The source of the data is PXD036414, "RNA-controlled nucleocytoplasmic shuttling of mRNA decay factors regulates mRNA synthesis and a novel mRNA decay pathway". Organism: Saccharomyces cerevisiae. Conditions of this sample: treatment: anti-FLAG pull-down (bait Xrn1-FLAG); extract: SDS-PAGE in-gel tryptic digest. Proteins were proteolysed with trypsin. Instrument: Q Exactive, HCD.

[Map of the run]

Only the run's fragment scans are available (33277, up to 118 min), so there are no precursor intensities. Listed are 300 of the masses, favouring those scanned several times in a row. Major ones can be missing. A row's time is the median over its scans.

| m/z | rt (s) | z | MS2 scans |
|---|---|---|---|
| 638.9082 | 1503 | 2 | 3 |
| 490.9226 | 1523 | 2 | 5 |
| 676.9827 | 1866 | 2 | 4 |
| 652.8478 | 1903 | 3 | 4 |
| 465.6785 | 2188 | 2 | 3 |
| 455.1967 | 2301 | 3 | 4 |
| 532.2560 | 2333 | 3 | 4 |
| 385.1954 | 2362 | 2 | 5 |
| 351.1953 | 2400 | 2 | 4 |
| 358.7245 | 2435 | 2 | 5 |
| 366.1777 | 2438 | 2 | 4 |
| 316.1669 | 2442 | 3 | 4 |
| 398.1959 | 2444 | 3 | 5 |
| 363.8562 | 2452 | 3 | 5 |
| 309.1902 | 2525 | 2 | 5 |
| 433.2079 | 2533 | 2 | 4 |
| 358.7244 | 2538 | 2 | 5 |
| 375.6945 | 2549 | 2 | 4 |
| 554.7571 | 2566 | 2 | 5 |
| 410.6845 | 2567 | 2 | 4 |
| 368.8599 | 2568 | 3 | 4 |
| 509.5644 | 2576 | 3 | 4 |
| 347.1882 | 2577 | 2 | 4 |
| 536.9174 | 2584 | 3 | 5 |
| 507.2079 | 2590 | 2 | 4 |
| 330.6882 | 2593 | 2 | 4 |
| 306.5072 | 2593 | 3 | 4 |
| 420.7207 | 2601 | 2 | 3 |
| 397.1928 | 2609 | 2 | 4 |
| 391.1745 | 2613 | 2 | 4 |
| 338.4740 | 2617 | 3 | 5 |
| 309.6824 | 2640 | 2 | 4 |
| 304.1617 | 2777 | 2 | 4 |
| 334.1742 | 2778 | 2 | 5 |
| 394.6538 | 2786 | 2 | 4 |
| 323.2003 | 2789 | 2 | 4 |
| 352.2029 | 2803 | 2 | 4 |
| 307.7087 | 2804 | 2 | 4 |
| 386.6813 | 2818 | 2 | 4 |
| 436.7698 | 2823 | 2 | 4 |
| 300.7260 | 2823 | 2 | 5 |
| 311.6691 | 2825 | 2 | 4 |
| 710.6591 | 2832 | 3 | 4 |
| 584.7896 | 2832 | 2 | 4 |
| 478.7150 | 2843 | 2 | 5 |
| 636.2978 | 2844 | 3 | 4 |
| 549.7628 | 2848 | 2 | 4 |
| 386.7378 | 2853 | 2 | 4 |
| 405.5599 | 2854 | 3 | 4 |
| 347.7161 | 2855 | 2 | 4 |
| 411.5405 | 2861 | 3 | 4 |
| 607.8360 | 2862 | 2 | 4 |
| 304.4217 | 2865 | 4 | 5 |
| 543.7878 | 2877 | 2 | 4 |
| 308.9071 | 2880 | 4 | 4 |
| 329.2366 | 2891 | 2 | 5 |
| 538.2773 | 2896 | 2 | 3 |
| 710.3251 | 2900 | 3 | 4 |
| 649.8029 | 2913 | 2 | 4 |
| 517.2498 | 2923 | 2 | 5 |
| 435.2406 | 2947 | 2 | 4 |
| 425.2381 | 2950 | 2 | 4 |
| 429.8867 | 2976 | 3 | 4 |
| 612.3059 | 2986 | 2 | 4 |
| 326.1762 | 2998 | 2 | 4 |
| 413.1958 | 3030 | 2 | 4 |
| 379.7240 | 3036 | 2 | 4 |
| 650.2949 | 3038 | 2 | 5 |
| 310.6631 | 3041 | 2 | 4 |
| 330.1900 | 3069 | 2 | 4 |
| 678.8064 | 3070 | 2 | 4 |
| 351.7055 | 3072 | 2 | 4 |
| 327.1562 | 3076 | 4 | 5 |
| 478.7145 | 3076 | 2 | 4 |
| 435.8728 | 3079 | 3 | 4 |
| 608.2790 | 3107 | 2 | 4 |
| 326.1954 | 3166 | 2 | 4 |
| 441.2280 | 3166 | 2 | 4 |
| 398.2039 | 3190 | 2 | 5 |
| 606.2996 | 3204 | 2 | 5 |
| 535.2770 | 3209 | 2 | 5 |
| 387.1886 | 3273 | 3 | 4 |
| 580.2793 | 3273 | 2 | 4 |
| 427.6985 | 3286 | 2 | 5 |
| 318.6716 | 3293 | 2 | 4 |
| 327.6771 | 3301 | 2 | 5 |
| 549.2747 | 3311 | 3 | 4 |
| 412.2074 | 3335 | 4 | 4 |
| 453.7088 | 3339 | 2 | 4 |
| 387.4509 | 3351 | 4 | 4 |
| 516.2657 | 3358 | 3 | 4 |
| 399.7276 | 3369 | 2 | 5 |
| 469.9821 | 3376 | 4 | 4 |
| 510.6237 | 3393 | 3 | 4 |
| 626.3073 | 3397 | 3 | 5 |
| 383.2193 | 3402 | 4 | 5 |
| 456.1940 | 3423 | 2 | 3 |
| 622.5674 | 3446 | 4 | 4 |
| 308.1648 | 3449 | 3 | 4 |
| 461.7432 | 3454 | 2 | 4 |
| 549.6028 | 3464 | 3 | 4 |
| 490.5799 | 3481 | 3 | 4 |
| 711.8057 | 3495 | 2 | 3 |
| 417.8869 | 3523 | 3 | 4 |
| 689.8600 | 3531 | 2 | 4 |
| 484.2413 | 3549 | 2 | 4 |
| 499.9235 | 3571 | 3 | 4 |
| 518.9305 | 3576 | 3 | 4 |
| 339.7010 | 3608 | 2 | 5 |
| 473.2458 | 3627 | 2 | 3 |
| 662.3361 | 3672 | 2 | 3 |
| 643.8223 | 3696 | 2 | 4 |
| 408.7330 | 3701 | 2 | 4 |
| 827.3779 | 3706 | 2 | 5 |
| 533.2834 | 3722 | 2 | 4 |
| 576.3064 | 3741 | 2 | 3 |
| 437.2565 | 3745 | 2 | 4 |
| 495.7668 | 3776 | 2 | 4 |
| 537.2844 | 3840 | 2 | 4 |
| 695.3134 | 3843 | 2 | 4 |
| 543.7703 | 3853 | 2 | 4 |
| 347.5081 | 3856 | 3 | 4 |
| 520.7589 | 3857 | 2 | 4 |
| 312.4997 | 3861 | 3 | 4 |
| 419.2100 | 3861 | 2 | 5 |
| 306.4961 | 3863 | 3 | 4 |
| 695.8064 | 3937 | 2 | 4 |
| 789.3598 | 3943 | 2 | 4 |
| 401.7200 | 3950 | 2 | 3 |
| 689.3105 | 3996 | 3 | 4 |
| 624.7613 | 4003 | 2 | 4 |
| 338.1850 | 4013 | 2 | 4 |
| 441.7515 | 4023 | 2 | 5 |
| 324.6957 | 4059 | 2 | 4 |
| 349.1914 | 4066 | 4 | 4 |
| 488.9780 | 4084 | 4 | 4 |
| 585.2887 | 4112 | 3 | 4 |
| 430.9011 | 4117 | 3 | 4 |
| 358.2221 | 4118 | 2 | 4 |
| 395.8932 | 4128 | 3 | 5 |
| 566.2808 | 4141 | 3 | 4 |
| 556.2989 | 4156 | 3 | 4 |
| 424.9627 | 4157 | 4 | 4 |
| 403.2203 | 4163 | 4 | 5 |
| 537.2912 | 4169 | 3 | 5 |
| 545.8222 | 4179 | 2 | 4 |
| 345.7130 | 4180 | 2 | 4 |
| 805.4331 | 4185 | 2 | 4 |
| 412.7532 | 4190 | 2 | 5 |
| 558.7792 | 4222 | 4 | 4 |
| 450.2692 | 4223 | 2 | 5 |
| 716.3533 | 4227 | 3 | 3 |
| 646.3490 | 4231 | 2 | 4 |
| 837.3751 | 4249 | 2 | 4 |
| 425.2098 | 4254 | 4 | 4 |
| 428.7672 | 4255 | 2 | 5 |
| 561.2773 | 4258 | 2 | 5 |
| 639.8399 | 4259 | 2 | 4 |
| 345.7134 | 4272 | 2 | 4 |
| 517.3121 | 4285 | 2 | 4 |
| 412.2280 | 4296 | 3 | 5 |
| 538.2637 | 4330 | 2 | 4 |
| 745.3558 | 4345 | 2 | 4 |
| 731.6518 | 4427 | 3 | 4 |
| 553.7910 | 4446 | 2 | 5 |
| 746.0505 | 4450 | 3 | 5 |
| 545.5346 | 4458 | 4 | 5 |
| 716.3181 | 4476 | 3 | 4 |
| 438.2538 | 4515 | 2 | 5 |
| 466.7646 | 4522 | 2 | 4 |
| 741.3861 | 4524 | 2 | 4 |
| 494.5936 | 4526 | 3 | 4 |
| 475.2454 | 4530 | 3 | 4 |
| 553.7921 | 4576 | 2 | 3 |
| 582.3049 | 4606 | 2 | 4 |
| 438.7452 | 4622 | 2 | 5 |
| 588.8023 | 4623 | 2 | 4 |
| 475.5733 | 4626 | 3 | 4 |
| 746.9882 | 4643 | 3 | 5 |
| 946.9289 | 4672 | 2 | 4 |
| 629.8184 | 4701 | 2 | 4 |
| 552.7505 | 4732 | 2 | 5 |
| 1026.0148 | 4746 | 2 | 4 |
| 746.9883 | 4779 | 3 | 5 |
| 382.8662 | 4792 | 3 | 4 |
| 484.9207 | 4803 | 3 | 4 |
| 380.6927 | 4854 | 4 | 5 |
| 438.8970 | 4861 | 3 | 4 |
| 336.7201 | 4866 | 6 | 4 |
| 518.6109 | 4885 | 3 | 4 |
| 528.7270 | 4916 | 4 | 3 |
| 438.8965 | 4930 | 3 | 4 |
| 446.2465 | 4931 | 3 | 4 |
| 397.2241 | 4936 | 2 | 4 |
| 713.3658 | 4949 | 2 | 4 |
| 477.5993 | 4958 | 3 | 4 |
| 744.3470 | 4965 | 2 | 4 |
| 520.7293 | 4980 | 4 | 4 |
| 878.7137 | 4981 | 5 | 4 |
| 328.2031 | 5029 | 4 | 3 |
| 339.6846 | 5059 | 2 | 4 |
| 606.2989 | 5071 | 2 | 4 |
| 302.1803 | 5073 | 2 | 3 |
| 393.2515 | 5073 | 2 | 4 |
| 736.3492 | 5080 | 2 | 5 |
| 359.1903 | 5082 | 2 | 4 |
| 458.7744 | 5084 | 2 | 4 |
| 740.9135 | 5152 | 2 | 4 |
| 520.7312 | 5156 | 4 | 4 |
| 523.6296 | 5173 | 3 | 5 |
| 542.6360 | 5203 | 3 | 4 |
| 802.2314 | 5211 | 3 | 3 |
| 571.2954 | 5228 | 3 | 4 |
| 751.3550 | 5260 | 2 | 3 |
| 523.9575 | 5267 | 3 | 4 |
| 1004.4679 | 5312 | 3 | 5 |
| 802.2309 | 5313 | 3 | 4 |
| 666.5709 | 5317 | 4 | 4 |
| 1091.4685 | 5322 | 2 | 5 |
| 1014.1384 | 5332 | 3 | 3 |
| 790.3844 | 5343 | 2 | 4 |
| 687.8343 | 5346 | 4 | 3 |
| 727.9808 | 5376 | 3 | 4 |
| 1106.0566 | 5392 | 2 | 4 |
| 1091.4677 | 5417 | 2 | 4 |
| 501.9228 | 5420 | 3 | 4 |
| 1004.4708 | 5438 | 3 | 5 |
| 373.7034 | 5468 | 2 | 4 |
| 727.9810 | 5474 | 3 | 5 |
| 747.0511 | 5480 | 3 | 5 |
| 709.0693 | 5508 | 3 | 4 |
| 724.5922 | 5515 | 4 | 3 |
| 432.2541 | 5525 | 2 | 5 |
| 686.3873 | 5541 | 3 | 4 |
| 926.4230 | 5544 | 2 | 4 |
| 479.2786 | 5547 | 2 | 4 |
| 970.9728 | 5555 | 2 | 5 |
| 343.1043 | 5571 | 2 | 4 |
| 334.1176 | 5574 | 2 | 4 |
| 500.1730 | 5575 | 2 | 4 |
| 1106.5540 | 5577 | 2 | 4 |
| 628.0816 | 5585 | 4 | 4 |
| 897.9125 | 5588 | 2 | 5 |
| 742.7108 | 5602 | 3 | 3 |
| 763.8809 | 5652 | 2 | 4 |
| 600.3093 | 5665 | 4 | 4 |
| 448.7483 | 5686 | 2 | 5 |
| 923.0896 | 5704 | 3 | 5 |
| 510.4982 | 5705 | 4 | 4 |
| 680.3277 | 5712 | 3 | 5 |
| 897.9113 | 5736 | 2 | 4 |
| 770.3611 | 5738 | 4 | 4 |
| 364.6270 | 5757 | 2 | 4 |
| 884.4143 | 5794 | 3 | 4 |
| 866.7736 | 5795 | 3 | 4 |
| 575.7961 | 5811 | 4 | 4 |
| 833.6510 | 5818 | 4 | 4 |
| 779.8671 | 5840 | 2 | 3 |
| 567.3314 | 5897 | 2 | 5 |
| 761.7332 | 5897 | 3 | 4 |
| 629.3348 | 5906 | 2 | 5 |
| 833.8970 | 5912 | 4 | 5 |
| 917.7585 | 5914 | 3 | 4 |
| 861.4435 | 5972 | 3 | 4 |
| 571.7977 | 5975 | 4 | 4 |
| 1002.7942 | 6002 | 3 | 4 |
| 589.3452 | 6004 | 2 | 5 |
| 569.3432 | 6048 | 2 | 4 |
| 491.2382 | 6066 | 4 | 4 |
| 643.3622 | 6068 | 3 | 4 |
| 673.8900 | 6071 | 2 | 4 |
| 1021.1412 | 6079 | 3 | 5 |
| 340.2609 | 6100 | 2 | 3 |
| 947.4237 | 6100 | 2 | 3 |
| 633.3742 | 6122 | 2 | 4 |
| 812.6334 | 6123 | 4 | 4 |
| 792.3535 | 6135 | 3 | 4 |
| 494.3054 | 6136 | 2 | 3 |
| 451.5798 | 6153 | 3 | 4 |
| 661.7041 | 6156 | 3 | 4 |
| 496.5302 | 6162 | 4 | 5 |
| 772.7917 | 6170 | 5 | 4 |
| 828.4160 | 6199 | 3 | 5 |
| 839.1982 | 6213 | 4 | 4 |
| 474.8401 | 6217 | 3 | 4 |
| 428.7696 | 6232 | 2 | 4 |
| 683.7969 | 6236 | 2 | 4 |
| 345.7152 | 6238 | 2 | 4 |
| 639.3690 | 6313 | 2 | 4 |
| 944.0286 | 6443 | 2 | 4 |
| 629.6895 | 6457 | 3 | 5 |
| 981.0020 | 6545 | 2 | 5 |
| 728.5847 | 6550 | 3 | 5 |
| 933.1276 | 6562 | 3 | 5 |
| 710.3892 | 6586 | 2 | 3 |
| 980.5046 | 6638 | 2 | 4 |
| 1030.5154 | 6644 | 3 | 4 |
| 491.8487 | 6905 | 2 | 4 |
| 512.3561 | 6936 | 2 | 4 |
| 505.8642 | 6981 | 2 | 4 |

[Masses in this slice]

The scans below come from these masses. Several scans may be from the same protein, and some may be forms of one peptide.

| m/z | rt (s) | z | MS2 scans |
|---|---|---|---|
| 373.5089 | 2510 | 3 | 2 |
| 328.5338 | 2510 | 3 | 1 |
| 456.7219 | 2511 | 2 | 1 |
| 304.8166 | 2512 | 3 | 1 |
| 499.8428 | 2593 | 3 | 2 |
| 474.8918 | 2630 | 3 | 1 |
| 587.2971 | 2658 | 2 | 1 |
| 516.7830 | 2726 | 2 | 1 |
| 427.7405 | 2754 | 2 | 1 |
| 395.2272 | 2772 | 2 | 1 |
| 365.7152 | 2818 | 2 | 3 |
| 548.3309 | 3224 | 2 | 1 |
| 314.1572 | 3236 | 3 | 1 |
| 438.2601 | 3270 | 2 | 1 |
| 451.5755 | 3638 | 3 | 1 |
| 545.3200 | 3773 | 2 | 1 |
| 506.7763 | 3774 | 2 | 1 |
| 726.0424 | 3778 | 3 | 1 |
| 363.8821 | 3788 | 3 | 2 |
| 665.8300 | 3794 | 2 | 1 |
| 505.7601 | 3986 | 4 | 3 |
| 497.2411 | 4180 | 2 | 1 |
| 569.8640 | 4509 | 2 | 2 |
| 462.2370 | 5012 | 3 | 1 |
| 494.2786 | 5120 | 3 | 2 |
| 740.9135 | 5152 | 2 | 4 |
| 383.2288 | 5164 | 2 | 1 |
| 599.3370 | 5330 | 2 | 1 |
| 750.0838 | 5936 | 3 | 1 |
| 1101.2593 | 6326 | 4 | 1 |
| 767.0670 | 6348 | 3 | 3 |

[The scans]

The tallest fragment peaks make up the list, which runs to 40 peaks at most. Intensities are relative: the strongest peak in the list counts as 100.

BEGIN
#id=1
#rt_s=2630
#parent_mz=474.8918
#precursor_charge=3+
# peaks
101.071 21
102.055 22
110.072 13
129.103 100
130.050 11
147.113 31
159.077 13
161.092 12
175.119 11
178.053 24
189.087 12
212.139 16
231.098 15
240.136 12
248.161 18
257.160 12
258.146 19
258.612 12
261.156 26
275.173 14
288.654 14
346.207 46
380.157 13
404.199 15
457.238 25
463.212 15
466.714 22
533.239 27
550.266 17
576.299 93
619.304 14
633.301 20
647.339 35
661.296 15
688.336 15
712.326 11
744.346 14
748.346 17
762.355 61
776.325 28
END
Leading candidate: KM[Oxidation]QEQDATEAQK - confident
Ions assigned:
101.071 → Imm-Q
102.055 → Imm-E
129.103 → y1-H2O+
147.113 → y1+
212.139 → b2-CH4SO+
231.098 → internal TE
257.160 → y2-H2O+
258.146 → y2-NH3+
258.612 → b4-NH3++
275.173 → y2+
288.654 → y5++
346.207 → y3+
380.157 → b6-NH3++
404.199 → b3+
457.238 → y4-H2O+
533.239 → b4+
576.299 → y5+
633.301 → a5+
647.339 → y6+
661.296 → b5+
712.326 → b6-CH4SO+
744.346 → y7-H2O+
762.355 → y7+
776.325 → b6+

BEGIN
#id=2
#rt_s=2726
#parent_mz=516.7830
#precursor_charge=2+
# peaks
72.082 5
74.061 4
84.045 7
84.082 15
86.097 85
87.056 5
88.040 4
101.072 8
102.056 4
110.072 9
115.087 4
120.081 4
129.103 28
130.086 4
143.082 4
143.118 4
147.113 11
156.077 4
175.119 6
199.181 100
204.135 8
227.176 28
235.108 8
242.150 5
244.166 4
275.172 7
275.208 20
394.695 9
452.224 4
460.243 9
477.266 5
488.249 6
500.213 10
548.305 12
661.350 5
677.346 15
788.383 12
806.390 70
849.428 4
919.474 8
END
Leading candidate: LIEEASDKK - confident
Ions assigned:
84.045 → Imm-E-H2O
84.082 → Imm-K-NH3
86.097 → Imm-L/I
88.040 → Imm-D
102.056 → Imm-E
129.103 → y1-H2O+
130.086 → y1-NH3+
147.113 → y1+
199.181 → a2+
227.176 → b2+
275.208 → y2+
394.695 → y7-H2O++
460.243 → y8++
477.266 → y4+
548.305 → y5+
677.346 → y6+
788.383 → y7-H2O+
806.390 → y7+
919.474 → y8+

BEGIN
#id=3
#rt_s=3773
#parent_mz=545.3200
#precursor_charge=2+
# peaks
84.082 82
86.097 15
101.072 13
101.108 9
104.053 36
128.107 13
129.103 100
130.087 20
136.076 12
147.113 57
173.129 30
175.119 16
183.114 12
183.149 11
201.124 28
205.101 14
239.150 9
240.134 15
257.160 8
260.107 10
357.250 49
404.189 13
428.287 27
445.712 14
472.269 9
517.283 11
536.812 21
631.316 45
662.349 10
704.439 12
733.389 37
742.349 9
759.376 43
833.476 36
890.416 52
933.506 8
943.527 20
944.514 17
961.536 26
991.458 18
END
Leading candidate: KQEYIAPIK - confident
Ions assigned:
84.082 → Imm-K-NH3
86.097 → Imm-L/I
101.072 → Imm-Q
101.108 → a1+
129.103 → y1-H2O+
130.087 → y1-NH3+
136.076 → Imm-Y
147.113 → y1+
239.150 → b2-H2O+
240.134 → b2-NH3+
257.160 → b2+
357.250 → y3+
428.287 → y4+
472.269 → b8++
536.812 → precursor-NH3++
662.349 → b5+
704.439 → y6+
733.389 → b6+
833.476 → y7+
943.527 → b8+
944.514 → y8-NH3+
961.536 → y8+
Further peaks fit a co-eluting peptide: VTMQNLNDR (2+), giving y1+ 175.119, b2+ 201.124, y3+ 404.189, y5+ 631.316, y6+ 759.376, y7+ 890.416, y8+ 991.458

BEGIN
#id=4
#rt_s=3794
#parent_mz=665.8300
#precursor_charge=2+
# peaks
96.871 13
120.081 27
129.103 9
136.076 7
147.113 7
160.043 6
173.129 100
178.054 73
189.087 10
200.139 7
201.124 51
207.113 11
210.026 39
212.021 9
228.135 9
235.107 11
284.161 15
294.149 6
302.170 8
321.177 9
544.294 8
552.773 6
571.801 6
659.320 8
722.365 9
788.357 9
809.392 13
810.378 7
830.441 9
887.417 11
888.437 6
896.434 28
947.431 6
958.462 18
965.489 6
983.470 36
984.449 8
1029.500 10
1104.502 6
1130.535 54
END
Leading candidate: TVFSSSSSNISSK - confident
Ions assigned:
120.081 → Imm-F
129.103 → y1-H2O+
147.113 → y1+
173.129 → a2+
200.139 → internal NI-CO
201.124 → b2+
207.113 → internal FS-CO
228.135 → internal NI
235.107 → internal FS
321.177 → y3+
722.365 → y7+
896.434 → y9+
983.470 → y10+
1130.535 → y11+
Further peaks fit a co-eluting peptide: TSIAAVEDHIM[Oxidation]K (2+), giving b2+ 189.087, y2+ 294.149, b3+ 302.170, y4+ 544.294, y5+ 659.320, y6+ 788.357, y8+ 958.462, y9+ 1029.500

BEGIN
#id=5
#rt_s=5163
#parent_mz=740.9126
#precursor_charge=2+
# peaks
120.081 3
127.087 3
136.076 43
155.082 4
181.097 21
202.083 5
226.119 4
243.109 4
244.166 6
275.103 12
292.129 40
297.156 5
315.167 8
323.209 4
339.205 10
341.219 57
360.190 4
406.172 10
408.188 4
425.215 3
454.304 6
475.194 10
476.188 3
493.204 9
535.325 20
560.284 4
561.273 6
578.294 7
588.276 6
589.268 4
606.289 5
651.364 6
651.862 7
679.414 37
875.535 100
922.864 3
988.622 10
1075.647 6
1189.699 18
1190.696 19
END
Leading candidate: YQNSLPVPQLPPK - confident
Ions assigned:
136.076 → Imm-Y
202.083 → internal NS
226.119 → internal PQ
243.109 → internal QN
244.166 → y2+
275.103 → b2-NH3+
292.129 → b2+
297.156 → internal NSL-H2O
315.167 → internal NSL
323.209 → y3-H2O+
339.205 → internal PQL
341.219 → y3+
406.172 → b3+
454.304 → y4+
475.194 → b4-H2O+
493.204 → b4+
535.325 → internal PVPQL
578.294 → a5+
588.276 → b5-H2O+
589.268 → b5-NH3+
606.289 → b5+
679.414 → y6+
875.535 → y8+
988.622 → y9+
1075.647 → y10+
1189.699 → y11+
1190.696 → y11+ isotope

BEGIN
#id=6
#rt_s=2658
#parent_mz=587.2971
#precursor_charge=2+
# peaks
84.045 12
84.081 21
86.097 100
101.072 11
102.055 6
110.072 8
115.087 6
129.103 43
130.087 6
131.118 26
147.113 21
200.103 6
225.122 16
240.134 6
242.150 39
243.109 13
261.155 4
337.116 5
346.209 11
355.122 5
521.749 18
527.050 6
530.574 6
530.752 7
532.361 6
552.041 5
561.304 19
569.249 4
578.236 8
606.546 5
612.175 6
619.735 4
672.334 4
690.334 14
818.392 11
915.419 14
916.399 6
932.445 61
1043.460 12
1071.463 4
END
Leading candidate: IQNQESQAQK - confident
Ions assigned:
84.045 → Imm-E-H2O
84.081 → Imm-K-NH3
86.097 → Imm-L/I
101.072 → Imm-Q
102.055 → Imm-E
129.103 → y1-H2O+
130.087 → y1-NH3+
147.113 → y1+
200.103 → internal QA
225.122 → b2-NH3+
242.150 → b2+
243.109 → internal QN
346.209 → y3+
521.749 → y9-H2O++
530.752 → y9++
561.304 → y5+
672.334 → y6-H2O+
690.334 → y6+
818.392 → y7+
915.419 → y8-NH3+
932.445 → y8+
1043.460 → y9-NH3+

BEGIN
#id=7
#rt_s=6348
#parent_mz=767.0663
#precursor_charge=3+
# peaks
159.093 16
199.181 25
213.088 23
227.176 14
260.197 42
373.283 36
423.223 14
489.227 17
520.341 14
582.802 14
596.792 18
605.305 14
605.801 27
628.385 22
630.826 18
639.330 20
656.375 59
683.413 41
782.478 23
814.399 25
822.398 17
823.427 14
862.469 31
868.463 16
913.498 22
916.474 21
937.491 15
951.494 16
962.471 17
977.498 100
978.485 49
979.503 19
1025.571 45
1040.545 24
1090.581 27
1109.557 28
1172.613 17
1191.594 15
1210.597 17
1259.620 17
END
Leading candidate: KWDLLPDTASM[Oxidation]DQVYFILK - fairly confident
Ions assigned:
159.093 → Imm-W
213.088 → internal PD
260.197 → y2+
373.283 → y3+
520.341 → y4+
628.385 → a5+
656.375 → b5+
683.413 → y5+
782.478 → y6+
822.398 → y14++
868.463 → b7+
951.494 → b8-H2O+
1025.571 → y8+
1040.545 → b9+
1109.557 → b10-H2O+
1172.613 → y9+
1259.620 → y10+
Further peaks fit a co-eluting peptide: IITHPNFNGNTLDNDIM[Oxidation]LIK (3+), giving b2+ 227.176, y7+ 862.469, b8+ 937.491, y8+ 977.498, y9+ 1090.581

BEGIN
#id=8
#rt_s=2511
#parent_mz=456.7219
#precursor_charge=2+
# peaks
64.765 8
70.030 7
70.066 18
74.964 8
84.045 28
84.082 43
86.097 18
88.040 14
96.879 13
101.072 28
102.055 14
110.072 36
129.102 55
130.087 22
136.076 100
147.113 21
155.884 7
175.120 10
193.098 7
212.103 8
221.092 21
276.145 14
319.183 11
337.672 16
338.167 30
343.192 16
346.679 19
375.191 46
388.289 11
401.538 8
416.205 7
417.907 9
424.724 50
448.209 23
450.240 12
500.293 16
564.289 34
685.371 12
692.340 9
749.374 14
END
Leading candidate: YGQGGM[Oxidation]KR - fairly confident
Ions assigned:
84.045 → Imm-Q-NH3
84.082 → Imm-K-NH3
101.072 → Imm-Q
136.076 → Imm-Y
175.120 → y1+
193.098 → a2+
221.092 → b2+
338.167 → y6-NH3++
343.192 → y7-CH4SO++
346.679 → y6++
375.191 → y7++
424.724 → precursor-CH4SO++
448.209 → precursor-NH3++
500.293 → y5-CH4SO+
564.289 → y5+
685.371 → y7-CH4SO+
749.374 → y7+

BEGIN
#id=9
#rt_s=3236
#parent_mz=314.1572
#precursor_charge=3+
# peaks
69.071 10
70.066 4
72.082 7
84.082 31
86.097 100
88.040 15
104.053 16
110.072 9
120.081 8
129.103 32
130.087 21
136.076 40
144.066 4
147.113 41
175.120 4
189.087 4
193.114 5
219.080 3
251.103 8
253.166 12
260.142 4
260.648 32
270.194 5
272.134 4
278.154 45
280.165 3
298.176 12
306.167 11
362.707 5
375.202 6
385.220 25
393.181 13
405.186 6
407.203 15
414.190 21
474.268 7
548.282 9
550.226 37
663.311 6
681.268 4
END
Leading candidate: IRDYDMK - confident
Ions assigned:
84.082 → Imm-K-NH3
86.097 → Imm-L/I
88.040 → Imm-D
104.053 → Imm-M
129.103 → y1-H2O+
130.087 → y1-NH3+
136.076 → Imm-Y
147.113 → y1+
193.114 → b3++
253.166 → b2-NH3+
260.142 → y2-H2O+
270.194 → b2+
272.134 → internal RD
278.154 → y2+
385.220 → b3+
393.181 → y3+
405.186 → y6-H2O++
414.190 → y6++
548.282 → b4+
550.226 → internal RDYD
663.311 → b5+

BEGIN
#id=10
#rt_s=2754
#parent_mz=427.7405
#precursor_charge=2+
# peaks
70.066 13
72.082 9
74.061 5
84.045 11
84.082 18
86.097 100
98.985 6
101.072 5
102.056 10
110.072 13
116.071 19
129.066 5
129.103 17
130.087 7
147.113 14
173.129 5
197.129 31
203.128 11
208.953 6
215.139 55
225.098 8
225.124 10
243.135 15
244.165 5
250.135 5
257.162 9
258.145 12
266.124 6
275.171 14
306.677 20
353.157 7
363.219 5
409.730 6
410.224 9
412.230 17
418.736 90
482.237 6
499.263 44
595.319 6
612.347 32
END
Leading candidate: ELLSHQK - confident
Ions assigned:
84.045 → Imm-E-H2O
84.082 → Imm-K-NH3
86.097 → Imm-L/I
101.072 → Imm-Q
102.056 → a1+
110.072 → Imm-H
129.103 → y1-H2O+
130.087 → y1-NH3+
147.113 → y1+
215.139 → a2+
225.098 → internal SH
225.124 → b2-H2O+
243.135 → b2+
250.135 → y4++
257.162 → y2-H2O+
258.145 → y2-NH3+
266.124 → internal HQ
275.171 → y2+
306.677 → y5++
353.157 → internal SHQ
363.219 → y6++
412.230 → y3+
418.736 → precursor-H2O++
482.237 → y4-NH3+
499.263 → y4+
595.319 → y5-NH3+
612.347 → y5+

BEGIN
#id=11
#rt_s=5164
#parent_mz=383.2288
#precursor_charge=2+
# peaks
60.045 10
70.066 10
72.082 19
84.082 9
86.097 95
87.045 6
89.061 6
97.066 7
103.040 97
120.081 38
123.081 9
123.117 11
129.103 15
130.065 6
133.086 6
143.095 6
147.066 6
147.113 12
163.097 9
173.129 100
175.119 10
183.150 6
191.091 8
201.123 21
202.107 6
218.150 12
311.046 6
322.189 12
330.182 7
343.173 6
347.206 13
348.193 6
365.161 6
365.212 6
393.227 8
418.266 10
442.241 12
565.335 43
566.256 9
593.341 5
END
Leading candidate: SLFSLAK - fairly confident
Ions assigned:
60.045 → a1+
84.082 → Imm-K-NH3
86.097 → Imm-L/I
120.081 → Imm-F
129.103 → y1-H2O+
147.113 → y1+
173.129 → a2+
201.123 → b2+
218.150 → y2+
330.182 → b3-H2O+
348.193 → b3+
418.266 → y4+
565.335 → y5+

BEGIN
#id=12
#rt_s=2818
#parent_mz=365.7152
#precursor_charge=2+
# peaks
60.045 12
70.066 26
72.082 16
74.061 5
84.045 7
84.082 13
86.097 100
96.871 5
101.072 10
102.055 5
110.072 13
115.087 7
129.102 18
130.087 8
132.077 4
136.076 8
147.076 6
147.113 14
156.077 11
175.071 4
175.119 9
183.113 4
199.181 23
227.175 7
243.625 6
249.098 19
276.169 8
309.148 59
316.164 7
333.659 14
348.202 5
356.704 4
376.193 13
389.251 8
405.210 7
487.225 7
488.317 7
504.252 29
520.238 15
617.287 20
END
Leading candidate: LLQGGSR - fairly confident
Ions assigned:
60.045 → Imm-S
84.045 → Imm-Q-NH3
86.097 → Imm-L/I
101.072 → Imm-Q
175.119 → y1+
199.181 → a2+
227.175 → b2+
243.625 → y5-H2O++
356.704 → precursor-H2O++
376.193 → y4+
487.225 → y5-NH3+
504.252 → y5+

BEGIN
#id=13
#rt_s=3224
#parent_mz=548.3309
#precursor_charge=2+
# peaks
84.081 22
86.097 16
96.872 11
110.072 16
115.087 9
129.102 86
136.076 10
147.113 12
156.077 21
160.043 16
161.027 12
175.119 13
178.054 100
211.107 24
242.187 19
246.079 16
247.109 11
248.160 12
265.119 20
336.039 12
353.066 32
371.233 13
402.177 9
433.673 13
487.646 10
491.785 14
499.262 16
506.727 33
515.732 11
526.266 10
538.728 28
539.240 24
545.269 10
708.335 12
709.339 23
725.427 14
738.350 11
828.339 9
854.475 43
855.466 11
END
Leading candidate: LKELLSHQK - confident
Ions assigned:
84.081 → Imm-K-NH3
86.097 → Imm-L/I
110.072 → Imm-H
129.102 → y1-H2O+
147.113 → y1+
242.187 → b2+
371.233 → b3+
491.785 → y8++
499.262 → y4+
725.427 → y6+
854.475 → y7+

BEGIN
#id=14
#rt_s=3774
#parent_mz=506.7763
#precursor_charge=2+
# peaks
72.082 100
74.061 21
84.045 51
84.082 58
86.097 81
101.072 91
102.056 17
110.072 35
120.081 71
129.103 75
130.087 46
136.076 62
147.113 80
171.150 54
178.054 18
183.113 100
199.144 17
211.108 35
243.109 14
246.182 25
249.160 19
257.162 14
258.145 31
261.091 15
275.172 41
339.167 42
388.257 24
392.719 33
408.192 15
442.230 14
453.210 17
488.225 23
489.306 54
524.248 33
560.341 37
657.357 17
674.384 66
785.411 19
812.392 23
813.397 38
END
Leading candidate: [Gln->pyro-Glu]-QVQNATLQK - confident
Ions assigned:
72.082 → Imm-V
74.061 → Imm-T
84.045 → a1+
84.082 → Imm-K-NH3
86.097 → Imm-L/I
101.072 → Imm-Q
129.103 → y1-H2O+
130.087 → y1-NH3+
147.113 → y1+
183.113 → a2+
211.108 → b2+
243.109 → internal QN
257.162 → y2-H2O+
258.145 → y2-NH3+
275.172 → y2+
339.167 → b3+
388.257 → y3+
392.719 → y7-H2O++
453.210 → b4+
489.306 → y4+
524.248 → b5+
560.341 → y5+
657.357 → y6-NH3+
674.384 → y6+
785.411 → y7-NH3+

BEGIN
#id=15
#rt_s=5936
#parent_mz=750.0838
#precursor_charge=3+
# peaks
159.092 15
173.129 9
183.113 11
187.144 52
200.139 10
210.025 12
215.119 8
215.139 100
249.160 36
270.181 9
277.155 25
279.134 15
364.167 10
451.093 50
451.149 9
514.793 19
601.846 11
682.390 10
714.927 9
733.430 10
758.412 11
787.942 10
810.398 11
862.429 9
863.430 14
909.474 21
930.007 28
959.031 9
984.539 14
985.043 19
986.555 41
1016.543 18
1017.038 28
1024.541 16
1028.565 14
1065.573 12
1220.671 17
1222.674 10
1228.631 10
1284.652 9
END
Leading candidate: IYLTEFSRPIPPTPSGFVVK - fairly confident
Ions assigned:
173.129 → y3++
249.160 → a2+
277.155 → b2+
514.793 → y10++
733.430 → y7+
758.412 → b13++
930.007 → y17++
986.555 → y18++
1028.565 → y10+
1220.671 → b10+

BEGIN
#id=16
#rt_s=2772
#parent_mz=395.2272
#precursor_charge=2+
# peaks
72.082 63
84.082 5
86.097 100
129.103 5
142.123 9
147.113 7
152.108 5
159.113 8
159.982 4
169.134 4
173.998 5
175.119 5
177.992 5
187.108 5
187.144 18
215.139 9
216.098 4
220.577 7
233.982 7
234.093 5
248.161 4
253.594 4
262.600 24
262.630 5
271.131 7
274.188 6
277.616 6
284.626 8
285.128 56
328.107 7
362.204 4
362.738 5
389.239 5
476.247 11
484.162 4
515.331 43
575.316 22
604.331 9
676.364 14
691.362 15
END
Leading candidate: LTVNNTK - confident
Ions assigned:
72.082 → Imm-V
84.082 → Imm-K-NH3
86.097 → Imm-L/I
129.103 → y1-H2O+
147.113 → y1+
187.144 → a2+
215.139 → b2+
216.098 → internal NT
248.161 → y2+
362.204 → y3+
476.247 → y4+
575.316 → y5+
676.364 → y6+

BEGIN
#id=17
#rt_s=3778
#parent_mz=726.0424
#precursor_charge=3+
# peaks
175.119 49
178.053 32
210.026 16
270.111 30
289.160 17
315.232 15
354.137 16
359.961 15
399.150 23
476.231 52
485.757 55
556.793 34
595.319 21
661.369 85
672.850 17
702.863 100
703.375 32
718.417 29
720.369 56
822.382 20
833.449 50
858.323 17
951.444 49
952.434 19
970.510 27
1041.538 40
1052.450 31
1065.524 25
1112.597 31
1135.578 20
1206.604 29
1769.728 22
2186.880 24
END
Leading candidate: RTEYVSNTIAAHDNTSLKR - fairly confident
Ions assigned:
175.119 → y1+
476.231 → b8++
485.757 → y8++
556.793 → y10++
718.417 → y6+
720.369 → precursor-NH3+++
833.449 → y7+
951.444 → b8+
970.510 → y8+
1041.538 → y9+
1112.597 → y10+
1135.578 → b10+
1206.604 → b11+

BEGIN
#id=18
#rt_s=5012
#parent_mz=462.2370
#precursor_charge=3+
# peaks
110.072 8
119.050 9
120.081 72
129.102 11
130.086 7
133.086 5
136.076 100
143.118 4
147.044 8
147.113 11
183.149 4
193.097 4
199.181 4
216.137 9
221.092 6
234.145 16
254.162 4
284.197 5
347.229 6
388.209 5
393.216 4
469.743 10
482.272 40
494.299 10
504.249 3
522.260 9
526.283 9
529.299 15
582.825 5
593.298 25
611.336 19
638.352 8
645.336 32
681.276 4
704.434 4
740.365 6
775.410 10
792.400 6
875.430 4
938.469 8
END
Leading candidate: RPLDYFAEM[Oxidation]VK - confident
Ions assigned:
120.081 → Imm-F
129.102 → y1-H2O+
130.086 → y1-NH3+
136.076 → Imm-Y
147.113 → y1+
254.162 → b2+
393.216 → y3+
482.272 → b4+
504.249 → y4-H2O+
522.260 → y4+
529.299 → y5-CH4SO+
593.298 → y5+
645.336 → b5+
740.365 → y6+
792.400 → b6+

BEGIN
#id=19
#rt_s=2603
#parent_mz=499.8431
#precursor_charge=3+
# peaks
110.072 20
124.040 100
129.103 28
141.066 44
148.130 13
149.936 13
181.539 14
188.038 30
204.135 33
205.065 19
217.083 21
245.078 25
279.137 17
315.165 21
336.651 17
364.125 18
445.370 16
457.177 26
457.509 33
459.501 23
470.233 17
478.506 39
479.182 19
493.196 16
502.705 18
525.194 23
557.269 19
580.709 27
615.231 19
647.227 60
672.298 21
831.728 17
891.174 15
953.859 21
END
Leading candidate: GM[Oxidation]DEM[Oxidation]DDDSHEGK - confident
Ions assigned:
110.072 → Imm-H
129.103 → y1-H2O+
141.066 → b2-CH4SO+
204.135 → y2+
205.065 → b2+
279.137 → y5++
315.165 → y3-H2O+
336.651 → y6++
470.233 → y4+
478.506 → precursor-CH4SO+++
493.196 → y9-CH4SO++
525.194 → y9++
557.269 → y5+
580.709 → y10-H2O++
615.231 → y11-CH4SO++
647.227 → y11++
672.298 → y6+

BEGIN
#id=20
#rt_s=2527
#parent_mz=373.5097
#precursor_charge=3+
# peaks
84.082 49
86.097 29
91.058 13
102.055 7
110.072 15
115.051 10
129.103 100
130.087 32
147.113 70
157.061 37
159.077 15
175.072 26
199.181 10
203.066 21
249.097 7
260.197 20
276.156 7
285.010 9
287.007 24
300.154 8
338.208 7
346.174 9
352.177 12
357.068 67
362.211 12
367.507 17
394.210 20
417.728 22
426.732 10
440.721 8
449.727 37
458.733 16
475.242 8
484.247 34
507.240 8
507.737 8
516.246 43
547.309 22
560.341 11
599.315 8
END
Leading candidate: SDEHM[Oxidation]DKIK - confident
Ions assigned:
84.082 → Imm-K-NH3
86.097 → Imm-L/I
102.055 → Imm-E
110.072 → Imm-H
129.103 → y1-H2O+
130.087 → y1-NH3+
147.113 → y1+
175.072 → a2+
203.066 → b2+
260.197 → y2+
352.177 → precursor-CH4SO+++
362.211 → y6-CH4SO++
367.507 → precursor-H2O+++
394.210 → y6++
426.732 → y7-CH4SO++
449.727 → y7-H2O++
458.733 → y7++
484.247 → y8-CH4SO++
507.240 → y8-H2O++
507.737 → y8-NH3++
516.246 → y8++

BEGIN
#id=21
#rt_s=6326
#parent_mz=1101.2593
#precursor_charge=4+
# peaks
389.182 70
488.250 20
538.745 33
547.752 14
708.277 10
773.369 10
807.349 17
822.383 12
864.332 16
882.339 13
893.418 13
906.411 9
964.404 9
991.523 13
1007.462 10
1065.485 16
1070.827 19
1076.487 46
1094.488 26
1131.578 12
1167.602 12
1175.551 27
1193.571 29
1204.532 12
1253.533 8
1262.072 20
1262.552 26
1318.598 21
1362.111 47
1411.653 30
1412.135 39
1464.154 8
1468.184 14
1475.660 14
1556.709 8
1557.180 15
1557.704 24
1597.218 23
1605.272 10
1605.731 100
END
Leading candidate: not identified

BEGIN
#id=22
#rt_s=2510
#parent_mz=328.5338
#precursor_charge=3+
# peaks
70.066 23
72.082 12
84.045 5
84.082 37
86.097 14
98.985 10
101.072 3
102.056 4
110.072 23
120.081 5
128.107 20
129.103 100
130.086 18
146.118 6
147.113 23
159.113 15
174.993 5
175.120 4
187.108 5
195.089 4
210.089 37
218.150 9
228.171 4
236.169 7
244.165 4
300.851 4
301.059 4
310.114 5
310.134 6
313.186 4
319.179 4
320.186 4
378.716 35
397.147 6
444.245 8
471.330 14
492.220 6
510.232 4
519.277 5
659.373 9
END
Leading candidate: VKPSKPEAK - confident
Ions assigned:
70.066 → Imm-P
72.082 → Imm-V
84.045 → Imm-E-H2O
84.082 → Imm-K-NH3
102.056 → Imm-E
129.103 → y1-H2O+
130.086 → y1-NH3+
147.113 → y1+
218.150 → y2+
228.171 → b2+
313.186 → internal KPS
378.716 → y7++
444.245 → y4+
659.373 → y6+

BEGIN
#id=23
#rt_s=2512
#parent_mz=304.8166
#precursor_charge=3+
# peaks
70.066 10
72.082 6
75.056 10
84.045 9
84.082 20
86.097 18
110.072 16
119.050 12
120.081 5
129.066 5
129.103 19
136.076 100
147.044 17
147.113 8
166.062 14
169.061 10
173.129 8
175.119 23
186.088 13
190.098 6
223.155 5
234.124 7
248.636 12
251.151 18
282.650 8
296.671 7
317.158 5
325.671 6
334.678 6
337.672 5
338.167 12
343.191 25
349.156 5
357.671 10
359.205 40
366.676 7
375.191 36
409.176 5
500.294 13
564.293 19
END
The same neutral mass as scan 8, at another charge and at about the same time. The peaks in common include scan 8's y1+, y5+ and y7++.
Leading candidate: YGQGGM[Oxidation]KR - fairly confident
Ions assigned:
84.045 → Imm-Q-NH3
84.082 → Imm-K-NH3
136.076 → Imm-Y
175.119 → y1+
282.650 → y5++
338.167 → y6-NH3++
343.191 → y7-CH4SO++
366.676 → y7-NH3++
375.191 → y7++
500.294 → y5-CH4SO+
564.293 → y5+

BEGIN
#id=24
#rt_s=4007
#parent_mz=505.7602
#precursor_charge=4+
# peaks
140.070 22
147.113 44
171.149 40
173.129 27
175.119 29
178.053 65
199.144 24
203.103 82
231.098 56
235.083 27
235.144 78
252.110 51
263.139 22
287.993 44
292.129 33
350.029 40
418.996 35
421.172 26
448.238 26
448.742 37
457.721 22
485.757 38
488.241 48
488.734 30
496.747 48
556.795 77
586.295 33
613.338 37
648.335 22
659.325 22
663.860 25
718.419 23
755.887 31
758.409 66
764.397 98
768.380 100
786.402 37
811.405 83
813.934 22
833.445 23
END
Relative to scan 17, the neutral mass is about 156.09 Da lighter. Shared peaks include that scan's y1+, y6+, y7+, y8++ and y10++.
Leading candidate: TEYVSNTIAAHDNTSLKR - confident
Ions assigned:
175.119 → y1+
203.103 → a2+
231.098 → b2+
448.238 → y16++++
485.757 → y8++
556.795 → y10++
613.338 → y11++
663.860 → y12++
718.419 → y6+
755.887 → y14-NH3++
764.397 → y14++
813.934 → y15++
833.445 → y7+

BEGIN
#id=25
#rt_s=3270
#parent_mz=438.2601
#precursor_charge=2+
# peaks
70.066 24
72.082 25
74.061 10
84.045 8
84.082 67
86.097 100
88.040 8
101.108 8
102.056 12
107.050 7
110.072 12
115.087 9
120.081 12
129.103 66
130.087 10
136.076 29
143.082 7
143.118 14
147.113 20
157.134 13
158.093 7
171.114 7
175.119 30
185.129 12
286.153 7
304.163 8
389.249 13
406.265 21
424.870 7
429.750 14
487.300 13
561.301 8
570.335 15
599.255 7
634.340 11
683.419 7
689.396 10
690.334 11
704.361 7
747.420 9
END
Leading candidate: KLM[Oxidation]ALAGR - confident
Ions assigned:
84.082 → Imm-K-NH3
86.097 → Imm-L/I
101.108 → a1+
158.093 → y1-NH3+
175.119 → y1+
286.153 → y3-NH3+
429.750 → precursor-NH3++
487.300 → y5+
570.335 → y6-CH4SO+
634.340 → y6+
683.419 → y7-CH4SO+
747.420 → y7+

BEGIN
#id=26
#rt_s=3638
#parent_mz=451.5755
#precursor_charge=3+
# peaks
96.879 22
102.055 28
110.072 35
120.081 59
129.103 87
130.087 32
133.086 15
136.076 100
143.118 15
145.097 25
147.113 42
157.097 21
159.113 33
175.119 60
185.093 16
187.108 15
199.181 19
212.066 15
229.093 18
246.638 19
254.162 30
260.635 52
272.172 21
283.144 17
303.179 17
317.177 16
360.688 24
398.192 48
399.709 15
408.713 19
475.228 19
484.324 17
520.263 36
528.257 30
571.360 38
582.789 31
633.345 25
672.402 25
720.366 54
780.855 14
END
Leading candidate: RPHELPNTNFK - fairly confident
Ions assigned:
102.055 → Imm-E
110.072 → Imm-H
120.081 → Imm-F
129.103 → y1-H2O+
130.087 → y1-NH3+
147.113 → y1+
187.108 → b3-H2O++
254.162 → b2+
260.635 → b4++
317.177 → b5++
360.688 → y6++
408.713 → y7-NH3++
520.263 → b4+
633.345 → b5+
720.366 → y6+

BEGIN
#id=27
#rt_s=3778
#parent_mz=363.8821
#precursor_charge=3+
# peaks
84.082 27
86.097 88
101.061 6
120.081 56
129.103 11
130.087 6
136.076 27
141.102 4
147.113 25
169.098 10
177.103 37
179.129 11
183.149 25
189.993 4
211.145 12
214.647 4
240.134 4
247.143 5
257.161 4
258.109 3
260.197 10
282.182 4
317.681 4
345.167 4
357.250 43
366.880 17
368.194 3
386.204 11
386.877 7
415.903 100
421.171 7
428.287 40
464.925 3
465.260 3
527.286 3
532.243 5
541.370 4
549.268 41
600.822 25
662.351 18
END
The same neutral mass as scan 3, in a different charge state and at about the same time. Shared peaks include scan 3's b2+, b5+, y1+, y3+ and y4+.
Leading candidate: KQEYIAPIK - confident
Ions assigned:
84.082 → Imm-K-NH3
86.097 → Imm-L/I
129.103 → y1-H2O+
130.087 → y1-NH3+
136.076 → Imm-Y
141.102 → internal AP-CO
147.113 → y1+
169.098 → internal AP
179.129 → y3++
183.149 → internal PI-CO
211.145 → internal PI
214.647 → y4++
240.134 → b2-NH3+
257.161 → b2+
258.109 → internal QE
260.197 → y2+
282.182 → internal IAP
357.250 → y3+
368.194 → b3-H2O+
386.204 → b3+
421.171 → internal QEY
428.287 → y4+
532.243 → b4-NH3+
541.370 → y5+
549.268 → b4+
662.351 → b5+

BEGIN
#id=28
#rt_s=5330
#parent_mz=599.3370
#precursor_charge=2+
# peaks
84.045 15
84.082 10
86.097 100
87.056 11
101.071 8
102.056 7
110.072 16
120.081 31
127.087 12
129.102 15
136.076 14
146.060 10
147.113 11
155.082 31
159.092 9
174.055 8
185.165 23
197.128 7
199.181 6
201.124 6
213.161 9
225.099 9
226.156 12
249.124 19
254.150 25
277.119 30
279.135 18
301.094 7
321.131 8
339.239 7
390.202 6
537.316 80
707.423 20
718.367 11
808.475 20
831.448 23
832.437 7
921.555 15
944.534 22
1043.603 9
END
Leading candidate: GPVLLEVEVDK - leaning
Ions assigned:
84.045 → Imm-E-H2O
84.082 → Imm-K-NH3
86.097 → Imm-L/I
102.056 → Imm-E
127.087 → a2+
129.102 → y1-H2O+
147.113 → y1+
155.082 → b2+
226.156 → a3+
254.150 → b3+
718.367 → y6+
831.448 → y7+
944.534 → y8+
1043.603 → y9+

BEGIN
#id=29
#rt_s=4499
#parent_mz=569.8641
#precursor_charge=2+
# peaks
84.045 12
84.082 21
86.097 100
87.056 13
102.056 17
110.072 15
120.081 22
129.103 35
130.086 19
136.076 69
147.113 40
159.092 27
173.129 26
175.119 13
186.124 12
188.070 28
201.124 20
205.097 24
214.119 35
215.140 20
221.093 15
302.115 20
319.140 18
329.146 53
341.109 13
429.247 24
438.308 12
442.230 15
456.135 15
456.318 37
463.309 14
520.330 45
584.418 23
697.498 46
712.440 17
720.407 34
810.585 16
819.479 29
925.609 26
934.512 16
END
Leading candidate: VNDIIKPLVK - confident
Ions assigned:
84.082 → Imm-K-NH3
86.097 → Imm-L/I
87.056 → Imm-N
129.103 → y1-H2O+
130.086 → y1-NH3+
147.113 → y1+
186.124 → a2+
214.119 → b2+
329.146 → b3+
438.308 → y4-H2O+
442.230 → b4+
456.318 → y4+
463.309 → y8++
520.330 → y9++
584.418 → y5+
697.498 → y6+
810.585 → y7+
925.609 → y8+

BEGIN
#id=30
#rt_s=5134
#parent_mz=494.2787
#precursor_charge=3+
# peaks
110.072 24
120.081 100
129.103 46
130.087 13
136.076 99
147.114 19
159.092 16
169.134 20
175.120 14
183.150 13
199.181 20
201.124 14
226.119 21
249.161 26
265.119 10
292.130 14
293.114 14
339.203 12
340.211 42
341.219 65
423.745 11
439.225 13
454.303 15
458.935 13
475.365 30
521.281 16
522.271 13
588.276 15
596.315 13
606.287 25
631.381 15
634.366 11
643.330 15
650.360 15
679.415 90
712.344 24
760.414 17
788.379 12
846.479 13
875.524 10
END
The same neutral mass as scan 5, in a different charge state and at about the same time. Shared peaks include scan 5's b2+, b5+, y3+, y4+ and y6+.
Leading candidate: YQNSLPVPQLPPK - confident
Ions assigned:
129.103 → y1-H2O+
130.087 → y1-NH3+
136.076 → Imm-Y
147.114 → y1+
201.124 → internal SL
226.119 → internal PQ
292.130 → b2+
339.203 → internal PQL
340.211 → y6++
341.219 → y3+
454.303 → y4+
588.276 → b5-H2O+
606.287 → b5+
679.415 → y6+

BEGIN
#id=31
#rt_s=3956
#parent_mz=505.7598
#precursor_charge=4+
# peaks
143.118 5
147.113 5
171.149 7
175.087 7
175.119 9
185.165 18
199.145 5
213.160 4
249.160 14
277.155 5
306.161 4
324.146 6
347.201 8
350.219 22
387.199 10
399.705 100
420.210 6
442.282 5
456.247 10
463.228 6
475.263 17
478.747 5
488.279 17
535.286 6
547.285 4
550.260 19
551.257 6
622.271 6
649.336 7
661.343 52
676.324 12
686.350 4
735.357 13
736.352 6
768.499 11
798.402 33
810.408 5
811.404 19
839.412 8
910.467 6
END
Leading candidate: RTEYVSNTIAAHDNTSLK - fairly confident
Ions assigned:
147.113 → y1+
387.199 → b3+
478.747 → y9++
535.286 → y10++
550.260 → b4+
649.336 → b5+
686.350 → y13++
736.352 → b6+

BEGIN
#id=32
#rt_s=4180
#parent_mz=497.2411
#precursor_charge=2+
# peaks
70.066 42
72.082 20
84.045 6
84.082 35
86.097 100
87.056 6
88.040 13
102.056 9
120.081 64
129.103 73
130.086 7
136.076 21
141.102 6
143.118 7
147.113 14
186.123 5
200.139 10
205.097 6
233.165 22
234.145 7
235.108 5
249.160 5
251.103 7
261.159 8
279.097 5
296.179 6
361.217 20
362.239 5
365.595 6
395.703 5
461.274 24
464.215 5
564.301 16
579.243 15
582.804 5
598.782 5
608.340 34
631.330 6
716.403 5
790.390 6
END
Leading candidate: unassigned

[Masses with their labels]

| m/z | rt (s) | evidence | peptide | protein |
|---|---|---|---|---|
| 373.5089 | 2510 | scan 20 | SDEHM[Oxidation]DKIK | EBP2 |
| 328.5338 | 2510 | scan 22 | VKPSKPEAK | STE20 |
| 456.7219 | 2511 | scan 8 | YGQGGM[Oxidation]KR | EBP2 |
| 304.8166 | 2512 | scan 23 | YGQGGM[Oxidation]KR | EBP2 |
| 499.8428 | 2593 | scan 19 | GM[Oxidation]DEM[Oxidation]DDDSHEGK | PAF1 |
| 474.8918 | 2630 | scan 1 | KM[Oxidation]QEQDATEAQK | EBP2 |
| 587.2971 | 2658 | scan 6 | IQNQESQAQK | RQC2 |
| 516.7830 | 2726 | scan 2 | LIEEASDKK | EBP2 |
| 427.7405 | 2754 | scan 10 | ELLSHQK | EBP2 |
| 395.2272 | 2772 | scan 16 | LTVNNTK | EBP2 |
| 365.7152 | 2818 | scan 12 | LLQGGSR | MSC7 |
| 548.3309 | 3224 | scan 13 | LKELLSHQK | EBP2 |
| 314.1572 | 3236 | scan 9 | IRDYDMK | PAF1 |
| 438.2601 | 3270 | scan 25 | KLM[Oxidation]ALAGR | NOP53 |
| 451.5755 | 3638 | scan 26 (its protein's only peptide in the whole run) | RPHELPNTNFK | RSC58 (rests on one peptide) |
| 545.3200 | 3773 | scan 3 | KQEYIAPIK | PAF1 |
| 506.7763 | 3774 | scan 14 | [Gln->pyro-Glu]-QVQNATLQK | EBP2 |
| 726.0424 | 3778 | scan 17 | RTEYVSNTIAAHDNTSLKR | PAF1 |
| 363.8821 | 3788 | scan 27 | KQEYIAPIK | PAF1 |
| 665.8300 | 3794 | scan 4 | TVFSSSSSNISSK | DOT6 |
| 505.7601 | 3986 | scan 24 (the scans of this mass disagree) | TEYVSNTIAAHDNTSLKR | PAF1 |
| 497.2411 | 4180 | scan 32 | no label | - |
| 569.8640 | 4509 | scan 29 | VNDIIKPLVK | PAF1 |
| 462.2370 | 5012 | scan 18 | RPLDYFAEM[Oxidation]VK | EBP2 |
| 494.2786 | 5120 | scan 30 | YQNSLPVPQLPPK | PAF1 |
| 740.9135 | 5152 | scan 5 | YQNSLPVPQLPPK | PAF1 |
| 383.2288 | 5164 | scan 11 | SLFSLAK | MSC7 |
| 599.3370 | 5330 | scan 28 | GPVLLEVEVDK (uncertain) | ILV2, if the peptide is right |
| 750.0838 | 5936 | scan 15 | IYLTEFSRPIPPTPSGFVVK | RQC2 |
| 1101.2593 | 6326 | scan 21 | no label | - |
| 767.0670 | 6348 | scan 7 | KWDLLPDTASM[Oxidation]DQVYFILK | PAF1 |

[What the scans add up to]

- Scans 1, 2, 8, 10, 13, 14, 16, 18, 20 and 23: 9 peptides of rRNA-processing protein EBP2 (EBP2, P36049). These scans cover residues 7-15, 90-101, 193-199, 270-289, 292-300, 317-325 and 383-390 of its 427 residues.
- Scans 3, 5, 7, 9, 17, 19, 24, 27, 29, 30 and 31: 9 peptides of RNA polymerase II-associated protein 1 (PAF1, P38351). These scans cover residues 4-25, 120-138, 184-202, 253-265, 272-278 and 315-324 of its 445 residues.
- Scans 6 and 15: 2 peptides of Ribosome quality control complex subunit 2 (RQC2, Q12532). These scans cover residues 60-79 and 353-362 of its 1038 residues.
- Scans 11 and 12: 2 peptides of Putative aldehyde dehydrogenase-like protein YHR039C (MSC7, P38694). These scans cover residues 458-464 and 635-641 of its 644 residues.